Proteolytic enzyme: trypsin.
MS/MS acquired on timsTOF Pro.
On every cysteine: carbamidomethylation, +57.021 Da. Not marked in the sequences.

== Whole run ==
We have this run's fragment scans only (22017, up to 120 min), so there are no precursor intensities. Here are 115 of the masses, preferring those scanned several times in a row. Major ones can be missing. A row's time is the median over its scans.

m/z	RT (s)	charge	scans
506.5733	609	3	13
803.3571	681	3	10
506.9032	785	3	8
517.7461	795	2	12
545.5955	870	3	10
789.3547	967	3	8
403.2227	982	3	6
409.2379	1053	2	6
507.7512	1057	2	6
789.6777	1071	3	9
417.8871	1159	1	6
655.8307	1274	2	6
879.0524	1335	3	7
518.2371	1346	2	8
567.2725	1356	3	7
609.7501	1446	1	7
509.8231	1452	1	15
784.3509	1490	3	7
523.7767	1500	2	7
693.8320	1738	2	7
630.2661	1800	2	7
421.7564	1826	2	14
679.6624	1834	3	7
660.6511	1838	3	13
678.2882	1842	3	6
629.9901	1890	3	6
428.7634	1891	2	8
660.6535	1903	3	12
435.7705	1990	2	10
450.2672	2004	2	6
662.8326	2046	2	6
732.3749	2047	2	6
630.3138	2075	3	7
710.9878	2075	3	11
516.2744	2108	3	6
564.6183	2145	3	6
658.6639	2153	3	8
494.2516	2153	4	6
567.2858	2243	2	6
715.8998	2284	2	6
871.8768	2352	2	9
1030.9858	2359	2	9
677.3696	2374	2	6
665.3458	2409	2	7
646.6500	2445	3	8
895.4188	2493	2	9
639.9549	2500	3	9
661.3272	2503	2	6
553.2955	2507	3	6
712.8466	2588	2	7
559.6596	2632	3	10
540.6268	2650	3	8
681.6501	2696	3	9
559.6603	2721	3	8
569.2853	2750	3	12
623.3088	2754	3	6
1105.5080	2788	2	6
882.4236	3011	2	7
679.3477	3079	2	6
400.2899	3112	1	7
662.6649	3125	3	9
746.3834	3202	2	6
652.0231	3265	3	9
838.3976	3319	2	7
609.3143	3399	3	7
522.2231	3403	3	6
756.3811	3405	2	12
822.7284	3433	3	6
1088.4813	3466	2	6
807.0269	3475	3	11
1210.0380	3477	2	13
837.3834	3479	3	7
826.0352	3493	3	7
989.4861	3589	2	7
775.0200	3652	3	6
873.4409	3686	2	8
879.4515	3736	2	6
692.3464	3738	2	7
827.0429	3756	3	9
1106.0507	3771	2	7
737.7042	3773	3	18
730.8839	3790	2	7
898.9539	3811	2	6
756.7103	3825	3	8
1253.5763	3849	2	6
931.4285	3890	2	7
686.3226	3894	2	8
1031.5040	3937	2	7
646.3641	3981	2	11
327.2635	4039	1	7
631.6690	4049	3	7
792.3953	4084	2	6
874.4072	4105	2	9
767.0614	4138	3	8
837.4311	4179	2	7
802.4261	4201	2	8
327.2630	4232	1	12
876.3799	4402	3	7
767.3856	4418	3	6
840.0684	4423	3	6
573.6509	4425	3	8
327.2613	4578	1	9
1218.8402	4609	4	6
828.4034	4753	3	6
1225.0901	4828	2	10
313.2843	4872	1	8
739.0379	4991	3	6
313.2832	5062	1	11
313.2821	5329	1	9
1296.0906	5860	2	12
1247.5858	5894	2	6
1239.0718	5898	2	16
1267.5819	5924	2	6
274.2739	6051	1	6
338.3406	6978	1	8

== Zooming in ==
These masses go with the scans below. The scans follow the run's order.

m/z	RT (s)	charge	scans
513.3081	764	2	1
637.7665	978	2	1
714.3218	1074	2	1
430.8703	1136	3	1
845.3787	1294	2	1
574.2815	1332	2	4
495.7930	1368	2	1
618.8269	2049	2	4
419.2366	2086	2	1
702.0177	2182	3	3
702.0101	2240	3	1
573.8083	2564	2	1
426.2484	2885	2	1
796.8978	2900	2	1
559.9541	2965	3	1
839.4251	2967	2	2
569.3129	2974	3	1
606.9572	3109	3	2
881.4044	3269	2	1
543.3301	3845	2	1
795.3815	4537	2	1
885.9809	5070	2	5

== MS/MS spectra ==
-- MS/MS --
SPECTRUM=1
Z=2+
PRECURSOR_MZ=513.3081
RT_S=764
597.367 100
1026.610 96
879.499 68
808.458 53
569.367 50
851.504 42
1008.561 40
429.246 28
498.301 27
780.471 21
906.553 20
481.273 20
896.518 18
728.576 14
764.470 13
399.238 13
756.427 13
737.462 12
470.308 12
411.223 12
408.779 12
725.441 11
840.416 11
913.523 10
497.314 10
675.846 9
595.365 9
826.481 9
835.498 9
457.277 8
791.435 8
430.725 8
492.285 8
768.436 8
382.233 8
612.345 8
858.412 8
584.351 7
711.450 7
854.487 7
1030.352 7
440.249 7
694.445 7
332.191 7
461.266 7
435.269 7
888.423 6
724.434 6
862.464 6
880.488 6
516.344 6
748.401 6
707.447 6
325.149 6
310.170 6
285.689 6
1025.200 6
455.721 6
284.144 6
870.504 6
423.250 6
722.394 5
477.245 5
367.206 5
Proposed sequence: IREVVPNAK
P(correct): 0.99
Annotated peaks:
y3	332.191
b3	399.238
y4	429.246
b8(2+)	440.249
a4	470.308
b4-17	481.273
b4	498.301
b5	597.367
y7	756.427
a7	780.471
b7-17	791.435
b7	808.458
a8	851.504
b8-17	862.464
b8	879.499

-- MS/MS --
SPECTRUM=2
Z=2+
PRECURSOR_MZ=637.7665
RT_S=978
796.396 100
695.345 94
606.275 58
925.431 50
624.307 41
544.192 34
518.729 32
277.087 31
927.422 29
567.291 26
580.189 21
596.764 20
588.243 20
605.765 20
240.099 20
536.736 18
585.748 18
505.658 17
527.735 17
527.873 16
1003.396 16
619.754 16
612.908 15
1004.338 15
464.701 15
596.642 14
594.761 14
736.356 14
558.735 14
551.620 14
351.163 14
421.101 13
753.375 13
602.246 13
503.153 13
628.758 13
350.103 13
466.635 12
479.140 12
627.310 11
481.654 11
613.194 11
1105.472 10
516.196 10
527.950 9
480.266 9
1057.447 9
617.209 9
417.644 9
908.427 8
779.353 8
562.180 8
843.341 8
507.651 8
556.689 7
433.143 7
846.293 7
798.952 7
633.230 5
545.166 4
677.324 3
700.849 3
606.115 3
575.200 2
Proposed sequence: SDM[Oxidation]ETAGSSFAR
P(correct): 0.99
Annotated peaks:
b3	350.103
b4	479.140
y4	480.266
y10-18(2+)	527.735
y10(2+)	536.736
b5-18	562.180
y5	567.291
b5	580.189
y11-17(2+)	585.748
p-64(2+)	605.765
y6	624.307
p-18(2+)	628.758
b6-18	633.230
y7-18	677.324
y7	695.345
y8-17	779.353
y8	796.396
y9-17	908.427
y9	925.431

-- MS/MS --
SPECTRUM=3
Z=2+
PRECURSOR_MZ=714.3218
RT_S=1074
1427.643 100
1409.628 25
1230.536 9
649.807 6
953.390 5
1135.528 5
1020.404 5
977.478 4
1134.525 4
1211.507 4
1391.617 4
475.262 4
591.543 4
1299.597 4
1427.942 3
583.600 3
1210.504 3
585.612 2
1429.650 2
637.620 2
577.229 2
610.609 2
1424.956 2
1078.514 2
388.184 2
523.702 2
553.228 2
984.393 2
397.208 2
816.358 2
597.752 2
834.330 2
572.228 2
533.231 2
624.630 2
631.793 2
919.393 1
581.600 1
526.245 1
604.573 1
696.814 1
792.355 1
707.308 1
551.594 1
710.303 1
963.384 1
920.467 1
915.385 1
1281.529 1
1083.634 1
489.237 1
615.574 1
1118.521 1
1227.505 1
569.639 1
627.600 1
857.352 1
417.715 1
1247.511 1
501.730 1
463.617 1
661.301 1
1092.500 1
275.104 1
Proposed sequence: EYGTGSSRDWAAK
P(correct): 0.90
Annotated peaks:
b2-18	275.104
y4	475.262
y9(2+)	489.237
b6-18	577.229
y12(2+)	649.807
y8	920.467
b9	953.390
y9	977.478
y10	1078.514
y11-17	1118.521
y11	1135.528
b11	1210.504
b11+i	1211.507
b12	1281.529
p	1427.643

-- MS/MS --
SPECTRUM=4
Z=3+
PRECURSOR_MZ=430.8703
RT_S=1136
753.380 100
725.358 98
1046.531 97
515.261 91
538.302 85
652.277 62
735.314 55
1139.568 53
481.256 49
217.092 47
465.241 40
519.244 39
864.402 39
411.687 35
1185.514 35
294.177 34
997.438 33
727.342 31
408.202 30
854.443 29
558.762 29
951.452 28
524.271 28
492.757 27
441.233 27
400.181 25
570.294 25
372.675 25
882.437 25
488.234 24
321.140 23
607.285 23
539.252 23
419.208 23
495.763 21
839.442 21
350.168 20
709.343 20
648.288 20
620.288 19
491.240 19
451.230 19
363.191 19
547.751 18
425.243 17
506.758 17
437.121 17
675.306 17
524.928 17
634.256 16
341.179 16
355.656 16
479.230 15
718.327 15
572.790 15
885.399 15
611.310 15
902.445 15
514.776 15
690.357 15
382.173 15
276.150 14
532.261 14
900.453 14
Proposed sequence: no confident match

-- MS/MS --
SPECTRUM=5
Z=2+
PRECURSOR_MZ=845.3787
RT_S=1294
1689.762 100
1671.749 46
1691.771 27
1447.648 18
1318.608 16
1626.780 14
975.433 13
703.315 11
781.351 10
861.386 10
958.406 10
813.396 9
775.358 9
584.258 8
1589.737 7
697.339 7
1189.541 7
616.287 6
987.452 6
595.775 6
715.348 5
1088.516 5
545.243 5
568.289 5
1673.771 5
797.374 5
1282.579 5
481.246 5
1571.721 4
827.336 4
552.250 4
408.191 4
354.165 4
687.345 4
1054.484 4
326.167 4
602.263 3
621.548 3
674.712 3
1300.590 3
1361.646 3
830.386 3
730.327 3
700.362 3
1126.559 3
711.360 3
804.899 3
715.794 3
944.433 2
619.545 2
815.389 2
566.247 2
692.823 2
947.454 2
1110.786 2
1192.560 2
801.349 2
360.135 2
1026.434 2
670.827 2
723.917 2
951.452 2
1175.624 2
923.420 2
Proposed sequence: ELEETLNSASAHNM[Oxidation]K
P(correct): 0.99
Annotated peaks:
b3-18	354.165
y3	408.191
y4	545.243
b5-18	584.258
b5	602.263
y5	616.287
b6-18	697.339
y6	703.315
b6	715.348
y8	861.386
y9-17	958.406
y9	975.433
b9	987.452
y10	1088.516
y11	1189.541
b12	1282.579
y12-18	1300.590
y12	1318.608
y13	1447.648
p	1689.762

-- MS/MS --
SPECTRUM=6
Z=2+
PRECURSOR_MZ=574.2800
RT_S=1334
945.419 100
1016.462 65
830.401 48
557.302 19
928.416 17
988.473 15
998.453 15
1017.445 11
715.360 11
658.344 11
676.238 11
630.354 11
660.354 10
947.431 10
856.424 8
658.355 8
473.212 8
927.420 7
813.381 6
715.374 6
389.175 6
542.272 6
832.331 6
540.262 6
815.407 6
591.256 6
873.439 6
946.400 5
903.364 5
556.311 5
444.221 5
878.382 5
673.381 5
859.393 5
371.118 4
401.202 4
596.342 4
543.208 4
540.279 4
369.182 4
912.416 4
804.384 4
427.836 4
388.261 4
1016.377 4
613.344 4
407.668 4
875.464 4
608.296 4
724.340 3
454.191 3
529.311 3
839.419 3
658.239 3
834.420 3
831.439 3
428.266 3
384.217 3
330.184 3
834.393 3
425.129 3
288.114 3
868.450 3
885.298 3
Proposed sequence: IRTGETGDDAL
P(correct): 0.99
Annotated peaks:
b4	428.266
int. RTGE	444.221
b9(2+)	473.212
a5	529.311
b5-17	540.279
b5	557.302
y6	591.256
a6	630.354
b6	658.355
b7	715.374
b8-17	813.381
b8	830.401
y9	878.382
b9-18	927.420
b9-17	928.416
b9	945.419
a10	988.473
b10-18	998.453
b10	1016.462
y10-17	1017.445

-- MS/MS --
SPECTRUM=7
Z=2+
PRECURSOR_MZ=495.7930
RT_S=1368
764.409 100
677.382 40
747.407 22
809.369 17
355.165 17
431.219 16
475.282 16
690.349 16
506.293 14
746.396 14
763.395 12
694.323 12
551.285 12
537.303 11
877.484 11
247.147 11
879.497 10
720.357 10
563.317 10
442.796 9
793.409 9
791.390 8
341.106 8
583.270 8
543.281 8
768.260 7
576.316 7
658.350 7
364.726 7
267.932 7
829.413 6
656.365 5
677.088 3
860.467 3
Proposed sequence: IISTTTLNK
P(correct): 0.80
Alternatives: something else (0.20)
Annotated peaks:
y4	475.282
y6	677.382
y7-18	746.396
y7	764.409
y8-17	860.467
y8	877.484

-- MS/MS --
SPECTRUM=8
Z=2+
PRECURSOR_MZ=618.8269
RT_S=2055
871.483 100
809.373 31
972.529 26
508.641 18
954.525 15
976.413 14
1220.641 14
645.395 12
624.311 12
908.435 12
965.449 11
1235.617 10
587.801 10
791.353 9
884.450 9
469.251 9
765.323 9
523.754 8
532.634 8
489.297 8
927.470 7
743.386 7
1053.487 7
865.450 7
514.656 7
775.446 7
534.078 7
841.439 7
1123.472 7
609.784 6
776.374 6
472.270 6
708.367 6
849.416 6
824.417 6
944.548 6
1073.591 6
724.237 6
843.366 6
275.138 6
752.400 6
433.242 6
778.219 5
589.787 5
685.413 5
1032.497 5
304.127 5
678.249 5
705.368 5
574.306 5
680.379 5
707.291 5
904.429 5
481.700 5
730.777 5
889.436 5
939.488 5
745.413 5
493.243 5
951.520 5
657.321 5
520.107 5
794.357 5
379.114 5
Proposed sequence: YTTPEGVQITK
P(correct): 0.99
Annotated peaks:
y4-17	472.270
y4	489.297
y6	645.395
y8	871.483
y9-18	954.525
y9	972.529
y10	1073.591

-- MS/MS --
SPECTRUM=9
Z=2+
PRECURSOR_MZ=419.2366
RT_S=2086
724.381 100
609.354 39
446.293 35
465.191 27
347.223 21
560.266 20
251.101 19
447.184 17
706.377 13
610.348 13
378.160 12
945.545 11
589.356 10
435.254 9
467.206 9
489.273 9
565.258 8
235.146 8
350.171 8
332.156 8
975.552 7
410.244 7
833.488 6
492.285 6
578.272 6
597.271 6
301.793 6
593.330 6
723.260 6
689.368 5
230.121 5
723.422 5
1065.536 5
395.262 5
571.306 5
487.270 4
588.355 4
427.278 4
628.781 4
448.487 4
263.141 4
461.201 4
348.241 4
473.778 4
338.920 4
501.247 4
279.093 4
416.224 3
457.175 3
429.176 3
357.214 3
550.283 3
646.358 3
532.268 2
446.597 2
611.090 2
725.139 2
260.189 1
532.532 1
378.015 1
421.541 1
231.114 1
Proposed sequence: IDYVSIK
P(correct): 0.98
Annotated peaks:
int. DY-28	251.101
int. DY	279.093
y3	347.223
int. DYV	378.160
y4	446.293
int. DYVS	465.191
a5	550.283
b5-18	560.266
b5	578.272
y5	609.354
y6-18	706.377
y6	724.381

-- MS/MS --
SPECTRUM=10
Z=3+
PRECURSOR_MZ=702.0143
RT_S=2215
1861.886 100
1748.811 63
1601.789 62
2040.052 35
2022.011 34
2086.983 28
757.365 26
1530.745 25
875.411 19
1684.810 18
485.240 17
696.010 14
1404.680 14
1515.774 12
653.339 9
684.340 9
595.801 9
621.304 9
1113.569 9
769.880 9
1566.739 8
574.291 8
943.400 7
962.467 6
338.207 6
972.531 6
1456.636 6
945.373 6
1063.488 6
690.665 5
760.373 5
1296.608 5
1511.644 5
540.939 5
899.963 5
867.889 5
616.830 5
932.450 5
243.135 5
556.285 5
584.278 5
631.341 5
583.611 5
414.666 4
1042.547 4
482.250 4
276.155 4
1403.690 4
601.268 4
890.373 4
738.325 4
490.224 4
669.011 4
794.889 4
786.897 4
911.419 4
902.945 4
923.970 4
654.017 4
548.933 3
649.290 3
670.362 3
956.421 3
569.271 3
Proposed sequence: EIIM[Oxidation]AQPDM[Oxidation]ASKPAEIAEK
P(correct): 0.90
Annotated peaks:
b2	243.135
y2	276.155
b3-18	338.207
b4-18	485.240
b5-18	556.285
b5	574.291
y16(3+)	583.611
y11(2+)	595.801
y17(3+)	621.304
b6-18	684.340
p-18(3+)	696.010
y14-17(2+)	757.365
y9	972.531
y14	1530.745
y15	1601.789
y16-64	1684.810
y16	1748.811
y17	1861.886

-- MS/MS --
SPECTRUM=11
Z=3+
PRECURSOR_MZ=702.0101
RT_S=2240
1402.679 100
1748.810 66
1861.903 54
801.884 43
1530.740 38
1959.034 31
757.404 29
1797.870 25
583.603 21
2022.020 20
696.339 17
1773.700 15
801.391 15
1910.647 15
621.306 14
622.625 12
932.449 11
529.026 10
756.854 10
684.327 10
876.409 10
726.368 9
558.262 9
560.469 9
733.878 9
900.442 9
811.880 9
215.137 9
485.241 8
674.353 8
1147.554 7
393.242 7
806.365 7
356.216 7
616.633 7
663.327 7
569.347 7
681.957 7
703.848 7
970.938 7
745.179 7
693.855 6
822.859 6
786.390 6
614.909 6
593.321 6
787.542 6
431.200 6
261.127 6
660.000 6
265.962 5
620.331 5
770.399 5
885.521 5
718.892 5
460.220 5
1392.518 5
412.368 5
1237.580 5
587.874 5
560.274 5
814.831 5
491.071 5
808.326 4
The same precursor as scan 10 and at about the same time. The peaks in common include that scan's y14, y16, y17 and y17(3+).
Proposed sequence: EIIM[Oxidation]AQPDM[Oxidation]ASKPAEIAEK
P(correct): 0.90
Annotated peaks:
a2	215.137
int. IM[Oxidation]	261.127
b3	356.216
int. IM[Oxidation]AQ	460.220
b4-18	485.241
y17(3+)	621.306
p-17(3+)	696.339
y7	757.404
y15(2+)	801.391
y13	1402.679
y14	1530.740
y16	1748.810
y17	1861.903

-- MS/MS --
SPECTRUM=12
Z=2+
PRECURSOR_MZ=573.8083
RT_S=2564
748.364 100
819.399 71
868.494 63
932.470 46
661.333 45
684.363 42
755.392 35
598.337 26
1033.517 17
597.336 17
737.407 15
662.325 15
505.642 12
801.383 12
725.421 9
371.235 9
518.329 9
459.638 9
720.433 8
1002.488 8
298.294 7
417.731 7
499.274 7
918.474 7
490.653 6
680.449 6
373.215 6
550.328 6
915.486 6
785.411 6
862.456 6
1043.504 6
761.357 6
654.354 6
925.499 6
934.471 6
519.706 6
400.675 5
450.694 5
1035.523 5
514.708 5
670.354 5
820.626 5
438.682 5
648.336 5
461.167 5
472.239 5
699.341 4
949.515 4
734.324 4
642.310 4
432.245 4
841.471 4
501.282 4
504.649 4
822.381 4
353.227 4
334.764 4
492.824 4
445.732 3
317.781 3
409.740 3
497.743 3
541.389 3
Proposed sequence: ITLASPEM[Oxidation]IR
P(correct): 0.98
Annotated peaks:
int. SPEM[Oxidation]	461.167
y5-64	597.336
y5	661.333
y6-64	684.363
y6	748.364
y7-18	801.383
y7	819.399
y8	932.470
y9	1033.517

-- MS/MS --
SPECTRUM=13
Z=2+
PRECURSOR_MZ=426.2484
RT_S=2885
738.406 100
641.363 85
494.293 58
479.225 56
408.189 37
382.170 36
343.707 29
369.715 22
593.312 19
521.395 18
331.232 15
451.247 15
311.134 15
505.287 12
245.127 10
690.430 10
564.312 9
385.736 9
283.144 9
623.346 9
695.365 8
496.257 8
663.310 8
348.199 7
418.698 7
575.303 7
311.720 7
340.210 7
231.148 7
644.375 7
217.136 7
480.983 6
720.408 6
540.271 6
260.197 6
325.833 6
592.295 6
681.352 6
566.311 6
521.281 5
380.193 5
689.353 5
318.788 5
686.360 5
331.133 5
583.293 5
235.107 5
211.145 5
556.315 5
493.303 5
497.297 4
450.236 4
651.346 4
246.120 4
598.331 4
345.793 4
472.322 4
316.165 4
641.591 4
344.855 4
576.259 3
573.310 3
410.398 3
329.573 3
Proposed sequence: IPFYAIK
P(correct): 0.98
Annotated peaks:
b2	211.145
y2	260.197
y3	331.232
y6(2+)	369.715
int. PFY	408.189
int. PFYA	479.225
y4	494.293
b4	521.281
y5	641.363
y6	738.406

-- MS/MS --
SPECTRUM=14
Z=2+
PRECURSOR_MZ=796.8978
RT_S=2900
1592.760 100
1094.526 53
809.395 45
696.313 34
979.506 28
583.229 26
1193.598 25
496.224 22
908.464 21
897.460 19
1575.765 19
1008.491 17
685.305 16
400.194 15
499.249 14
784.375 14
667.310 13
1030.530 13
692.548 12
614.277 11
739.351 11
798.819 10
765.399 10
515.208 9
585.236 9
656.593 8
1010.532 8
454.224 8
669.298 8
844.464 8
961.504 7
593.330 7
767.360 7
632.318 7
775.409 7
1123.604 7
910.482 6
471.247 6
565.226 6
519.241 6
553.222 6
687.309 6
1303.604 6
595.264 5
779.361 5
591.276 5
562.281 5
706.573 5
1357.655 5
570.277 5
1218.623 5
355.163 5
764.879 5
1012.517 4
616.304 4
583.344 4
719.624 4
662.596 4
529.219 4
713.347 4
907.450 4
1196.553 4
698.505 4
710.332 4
Proposed sequence: VGDQVDAVIISM[Oxidation]DSK
P(correct): 0.99
Annotated peaks:
a5	471.247
b5	499.249
y5-18	565.226
y5	583.229
b6	614.277
y6-64	632.318
b7-18	667.310
b7	685.305
y6	696.313
y13-17(2+)	710.332
b8-17	767.360
b8	784.375
y7	809.395
y8-64	844.464
b9	897.460
y8	908.464
y9-18	961.504
y9	979.506
b10	1010.532
y10-64	1030.530
y10	1094.526
y11	1193.598
p	1592.760

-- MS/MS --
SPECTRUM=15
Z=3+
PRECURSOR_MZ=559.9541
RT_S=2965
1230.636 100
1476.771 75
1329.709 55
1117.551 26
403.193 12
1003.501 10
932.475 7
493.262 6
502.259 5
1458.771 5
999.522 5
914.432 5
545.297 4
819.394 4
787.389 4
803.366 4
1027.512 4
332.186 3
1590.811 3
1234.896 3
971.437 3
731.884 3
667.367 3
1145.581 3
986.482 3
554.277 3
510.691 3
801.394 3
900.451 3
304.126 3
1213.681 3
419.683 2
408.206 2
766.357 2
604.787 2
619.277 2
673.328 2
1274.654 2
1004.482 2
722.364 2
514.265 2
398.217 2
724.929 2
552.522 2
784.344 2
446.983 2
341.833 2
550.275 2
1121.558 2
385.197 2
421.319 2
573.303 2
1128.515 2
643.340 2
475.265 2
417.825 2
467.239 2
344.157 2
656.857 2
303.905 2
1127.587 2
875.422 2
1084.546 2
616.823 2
Proposed sequence: SNFVLNAISREDQGK
P(correct): 0.99
Annotated peaks:
y9(2+)	502.259
y10-18(2+)	550.275
p-17(3+)	554.277
y14-17(2+)	787.389
y7	819.394
y8	932.475
y9-17	986.482
y9	1003.501
y10	1117.551
y11	1230.636
y12	1329.709
y13-18	1458.771
y13	1476.771
y14	1590.811

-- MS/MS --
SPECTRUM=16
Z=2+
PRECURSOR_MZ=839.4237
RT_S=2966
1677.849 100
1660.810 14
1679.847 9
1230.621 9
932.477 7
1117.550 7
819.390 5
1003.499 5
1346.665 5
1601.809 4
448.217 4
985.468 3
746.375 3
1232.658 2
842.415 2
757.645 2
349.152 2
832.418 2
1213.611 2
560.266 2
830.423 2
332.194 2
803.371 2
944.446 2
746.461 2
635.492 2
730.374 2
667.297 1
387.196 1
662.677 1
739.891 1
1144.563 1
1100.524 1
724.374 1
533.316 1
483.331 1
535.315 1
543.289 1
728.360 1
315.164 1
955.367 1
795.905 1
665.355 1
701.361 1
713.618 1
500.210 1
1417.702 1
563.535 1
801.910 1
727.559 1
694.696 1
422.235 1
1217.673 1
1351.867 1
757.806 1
Same neutral mass as scan 15, at another charge and at about the same time. Shared peaks include scan 15's y7, y8, y9, y10 and y11.
Proposed sequence: SNFVLNAISREDQGK
P(correct): 0.99
Annotated peaks:
y3-17	315.164
y3	332.194
b3	349.152
b4	448.217
b5-18	543.289
y12(2+)	665.355
b7-18	728.360
y13-17(2+)	730.374
b7	746.375
y14(2+)	795.905
y7	819.390
p-18(2+)	830.423
y8	932.477
y9	1003.499
y10-17	1100.524
y10	1117.550
b11-18	1213.611
y11	1230.621
b12	1346.665
p	1677.849

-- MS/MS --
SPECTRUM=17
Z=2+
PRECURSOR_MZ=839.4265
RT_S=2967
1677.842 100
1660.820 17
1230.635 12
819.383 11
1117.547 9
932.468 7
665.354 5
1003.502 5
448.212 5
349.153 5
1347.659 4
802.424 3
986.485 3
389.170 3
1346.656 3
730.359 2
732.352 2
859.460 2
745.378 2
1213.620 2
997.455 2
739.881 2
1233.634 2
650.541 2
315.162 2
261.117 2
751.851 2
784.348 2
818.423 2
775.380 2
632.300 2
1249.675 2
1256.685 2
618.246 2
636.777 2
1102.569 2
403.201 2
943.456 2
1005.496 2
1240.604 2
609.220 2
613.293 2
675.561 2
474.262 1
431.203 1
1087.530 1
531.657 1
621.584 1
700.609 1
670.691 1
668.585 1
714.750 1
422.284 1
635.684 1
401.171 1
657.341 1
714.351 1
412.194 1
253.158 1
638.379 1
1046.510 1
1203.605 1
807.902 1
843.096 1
The same neutral mass as scan 15, at another charge and at about the same time. Recurring here: that scan's y7, y8, y9, y10 and y11.
Proposed sequence: SNFVLNAISREDQGK
P(correct): 0.99
Annotated peaks:
y3-17	315.162
b3	349.153
int. RED	401.171
b4	448.212
int. NFVL	474.262
b6-18	657.341
y12(2+)	665.354
y6-18	714.351
y13-17(2+)	730.359
y6	732.352
y7	819.383
b8	859.460
y8	932.468
y9-17	986.485
y9	1003.502
b10	1102.569
y10	1117.547
b11-18	1213.620
y11	1230.635
b12	1346.656
b12+i	1347.659
p	1677.842

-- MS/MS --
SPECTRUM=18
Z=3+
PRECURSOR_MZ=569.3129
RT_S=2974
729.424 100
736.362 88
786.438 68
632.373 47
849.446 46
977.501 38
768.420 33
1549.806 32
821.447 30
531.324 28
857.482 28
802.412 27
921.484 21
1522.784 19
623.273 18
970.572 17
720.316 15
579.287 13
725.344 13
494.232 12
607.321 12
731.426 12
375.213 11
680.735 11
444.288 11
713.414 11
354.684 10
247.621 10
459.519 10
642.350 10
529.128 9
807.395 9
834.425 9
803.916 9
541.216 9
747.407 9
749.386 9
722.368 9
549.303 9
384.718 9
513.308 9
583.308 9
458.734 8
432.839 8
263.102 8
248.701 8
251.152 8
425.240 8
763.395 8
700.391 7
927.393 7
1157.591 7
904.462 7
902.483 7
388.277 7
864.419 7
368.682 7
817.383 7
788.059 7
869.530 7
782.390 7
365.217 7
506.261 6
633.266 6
Proposed sequence: IHNELEIAGPTSGIVR
P(correct): 0.99
Annotated peaks:
b4(2+)	247.621
b2	251.152
y7(2+)	365.217
b6(2+)	368.682
y8-18(2+)	384.718
y4	444.288
b4	494.232
y5-18	513.308
y5	531.324
b5	607.321
y6	632.373
y7	729.424
b6	736.362
y8	786.438
a7	821.447
b7	849.446
y9	857.482
b8-18	902.483
y10	970.572
b9	977.501
b11-18	1157.591

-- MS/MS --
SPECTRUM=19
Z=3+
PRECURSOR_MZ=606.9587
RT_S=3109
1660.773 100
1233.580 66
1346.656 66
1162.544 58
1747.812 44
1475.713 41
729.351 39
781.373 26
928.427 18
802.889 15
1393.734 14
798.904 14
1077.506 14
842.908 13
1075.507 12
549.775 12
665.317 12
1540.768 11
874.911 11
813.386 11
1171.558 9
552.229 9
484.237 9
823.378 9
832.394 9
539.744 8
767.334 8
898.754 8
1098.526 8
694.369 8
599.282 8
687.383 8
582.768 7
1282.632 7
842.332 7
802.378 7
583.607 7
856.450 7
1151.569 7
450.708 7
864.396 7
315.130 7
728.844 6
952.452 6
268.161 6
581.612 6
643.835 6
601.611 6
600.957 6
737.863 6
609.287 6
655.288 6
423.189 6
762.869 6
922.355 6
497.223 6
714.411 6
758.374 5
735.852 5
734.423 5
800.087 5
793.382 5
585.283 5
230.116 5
Proposed sequence: ASGEQLASFFKTEM[Oxidation]EK
P(correct): 0.99
Annotated peaks:
int. GEQ	315.130
y3	423.189
y4	552.229
p-18(3+)	600.957
y11-17(2+)	665.317
y12-17(2+)	729.351
y12(2+)	737.863
y6	781.373
y13-18(2+)	793.382
y13(2+)	802.378
y7	928.427
y8	1075.507
y9	1162.544
y10	1233.580
y11	1346.656
y14	1660.773
y15	1747.812

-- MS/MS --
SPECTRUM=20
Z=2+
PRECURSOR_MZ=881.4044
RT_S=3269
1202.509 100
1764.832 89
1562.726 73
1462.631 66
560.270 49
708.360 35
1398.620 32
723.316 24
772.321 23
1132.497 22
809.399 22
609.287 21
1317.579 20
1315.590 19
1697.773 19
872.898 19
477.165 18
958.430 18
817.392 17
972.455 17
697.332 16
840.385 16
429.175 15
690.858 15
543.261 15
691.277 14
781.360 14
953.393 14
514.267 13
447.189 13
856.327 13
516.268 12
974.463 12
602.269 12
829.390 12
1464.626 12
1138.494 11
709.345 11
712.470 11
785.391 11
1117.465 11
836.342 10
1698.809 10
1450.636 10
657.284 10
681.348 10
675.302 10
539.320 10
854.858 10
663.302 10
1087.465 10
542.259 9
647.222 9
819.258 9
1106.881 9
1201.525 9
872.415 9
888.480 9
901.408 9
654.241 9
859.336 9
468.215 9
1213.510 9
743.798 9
Proposed sequence: EAVM[Oxidation]IDDYTVDM[Oxidation]VTK
P(correct): 0.99
Annotated peaks:
b4-18	429.175
b4	447.189
b5-18	542.259
b5	560.270
y5	609.287
b6-18	657.284
b6	675.302
y6	708.360
y12-17(2+)	723.316
b7-18	772.321
y13(2+)	781.360
y7	809.399
p-17(2+)	872.898
b8	953.393
y8	972.455
y10	1202.509
y11	1315.590
b13-64	1450.636
y12	1462.631

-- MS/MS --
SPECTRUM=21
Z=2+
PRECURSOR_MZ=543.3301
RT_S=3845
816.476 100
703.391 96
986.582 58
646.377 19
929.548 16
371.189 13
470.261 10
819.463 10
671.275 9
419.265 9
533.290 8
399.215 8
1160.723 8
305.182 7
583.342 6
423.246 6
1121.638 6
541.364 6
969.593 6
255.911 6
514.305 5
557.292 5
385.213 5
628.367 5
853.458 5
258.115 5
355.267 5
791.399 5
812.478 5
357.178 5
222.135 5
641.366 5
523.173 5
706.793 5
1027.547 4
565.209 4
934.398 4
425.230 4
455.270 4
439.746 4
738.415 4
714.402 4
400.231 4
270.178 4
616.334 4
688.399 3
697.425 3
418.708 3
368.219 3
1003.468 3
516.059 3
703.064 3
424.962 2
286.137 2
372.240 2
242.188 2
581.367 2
Proposed sequence: VGIIGLDIASK
P(correct): 0.99
Annotated peaks:
a3	242.188
b3	270.178
int. GLD	286.137
y3	305.182
y8-17(2+)	400.231
y5	533.290
y6-18	628.367
y6	646.377
y7	703.391
y8	816.476
y9	929.548
y10	986.582

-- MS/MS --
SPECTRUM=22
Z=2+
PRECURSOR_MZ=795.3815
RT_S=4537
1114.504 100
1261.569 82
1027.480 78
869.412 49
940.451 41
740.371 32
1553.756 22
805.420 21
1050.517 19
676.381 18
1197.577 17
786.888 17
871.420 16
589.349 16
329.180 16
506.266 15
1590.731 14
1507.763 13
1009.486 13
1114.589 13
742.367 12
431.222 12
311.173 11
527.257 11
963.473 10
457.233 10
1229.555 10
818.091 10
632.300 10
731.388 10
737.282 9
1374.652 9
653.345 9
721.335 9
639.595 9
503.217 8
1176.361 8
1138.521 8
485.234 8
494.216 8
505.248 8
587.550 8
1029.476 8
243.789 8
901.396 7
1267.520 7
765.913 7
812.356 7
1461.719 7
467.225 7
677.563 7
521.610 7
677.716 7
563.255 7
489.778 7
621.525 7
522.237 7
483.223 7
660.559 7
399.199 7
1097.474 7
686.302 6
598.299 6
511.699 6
Proposed sequence: GASIFSSAESFAM[Oxidation]IR
P(correct): 0.99
Annotated peaks:
b4-18	311.173
b4	329.180
y9-18(2+)	505.248
y4	506.266
b7-18	632.300
y5	653.345
b8	721.335
y6	740.371
y7-64	805.420
y7	869.412
y8	940.451
y9-18	1009.486
y9	1027.480
y10-64	1050.517
y10-17	1097.474
y10	1114.504
y11-64	1197.577
y11	1261.569
y12	1374.652
y13	1461.719

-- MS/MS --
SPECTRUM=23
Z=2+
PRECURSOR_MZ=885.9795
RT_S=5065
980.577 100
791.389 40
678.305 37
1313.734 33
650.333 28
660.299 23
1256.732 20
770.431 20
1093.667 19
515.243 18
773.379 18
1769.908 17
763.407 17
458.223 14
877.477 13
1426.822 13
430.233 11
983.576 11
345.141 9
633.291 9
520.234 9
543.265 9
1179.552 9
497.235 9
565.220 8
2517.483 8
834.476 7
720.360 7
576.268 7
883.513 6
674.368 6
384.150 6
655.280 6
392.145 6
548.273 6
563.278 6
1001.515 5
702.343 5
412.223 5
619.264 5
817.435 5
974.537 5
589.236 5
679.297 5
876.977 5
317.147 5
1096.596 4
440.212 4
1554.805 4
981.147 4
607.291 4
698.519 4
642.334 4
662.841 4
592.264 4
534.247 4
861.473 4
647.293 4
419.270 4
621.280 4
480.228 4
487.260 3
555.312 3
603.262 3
Proposed sequence: SADALGYIPLPENVIAK
P(correct): 0.90
Annotated peaks:
b4	345.141
b5-18	440.212
b5	458.223
b6-18	497.235
b6	515.243
b7-18	660.299
b7	678.305
y7	770.431
b8-18	773.379
b8	791.389
p-18(2+)	876.977
p-17(2+)	877.477
y8	883.513
y9	980.577
b10	1001.515
y10	1093.667
y11	1256.732
y12	1313.734
y13	1426.822

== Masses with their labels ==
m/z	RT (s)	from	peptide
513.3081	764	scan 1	IREVVPNAK
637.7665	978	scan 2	SDM[Oxidation]ETAGSSFAR
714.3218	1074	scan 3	EYGTGSSRDWAAK
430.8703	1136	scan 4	not assigned
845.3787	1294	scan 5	ELEETLNSASAHNM[Oxidation]K
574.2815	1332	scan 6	IRTGETGDDAL
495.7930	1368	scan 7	IISTTTLNK (uncertain)
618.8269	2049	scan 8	YTTPEGVQITK
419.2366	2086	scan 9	IDYVSIK
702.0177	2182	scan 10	EIIM[Oxidation]AQPDM[Oxidation]ASKPAEIAEK
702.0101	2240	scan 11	EIIM[Oxidation]AQPDM[Oxidation]ASKPAEIAEK
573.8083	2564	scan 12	ITLASPEM[Oxidation]IR
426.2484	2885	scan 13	IPFYAIK
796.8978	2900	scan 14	VGDQVDAVIISM[Oxidation]DSK
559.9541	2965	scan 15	SNFVLNAISREDQGK
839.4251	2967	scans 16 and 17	SNFVLNAISREDQGK
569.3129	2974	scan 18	IHNELEIAGPTSGIVR
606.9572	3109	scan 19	ASGEQLASFFKTEM[Oxidation]EK
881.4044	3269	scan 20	EAVM[Oxidation]IDDYTVDM[Oxidation]VTK
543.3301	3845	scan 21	VGIIGLDIASK
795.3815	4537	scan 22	GASIFSSAESFAM[Oxidation]IR
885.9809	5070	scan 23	SADALGYIPLPENVIAK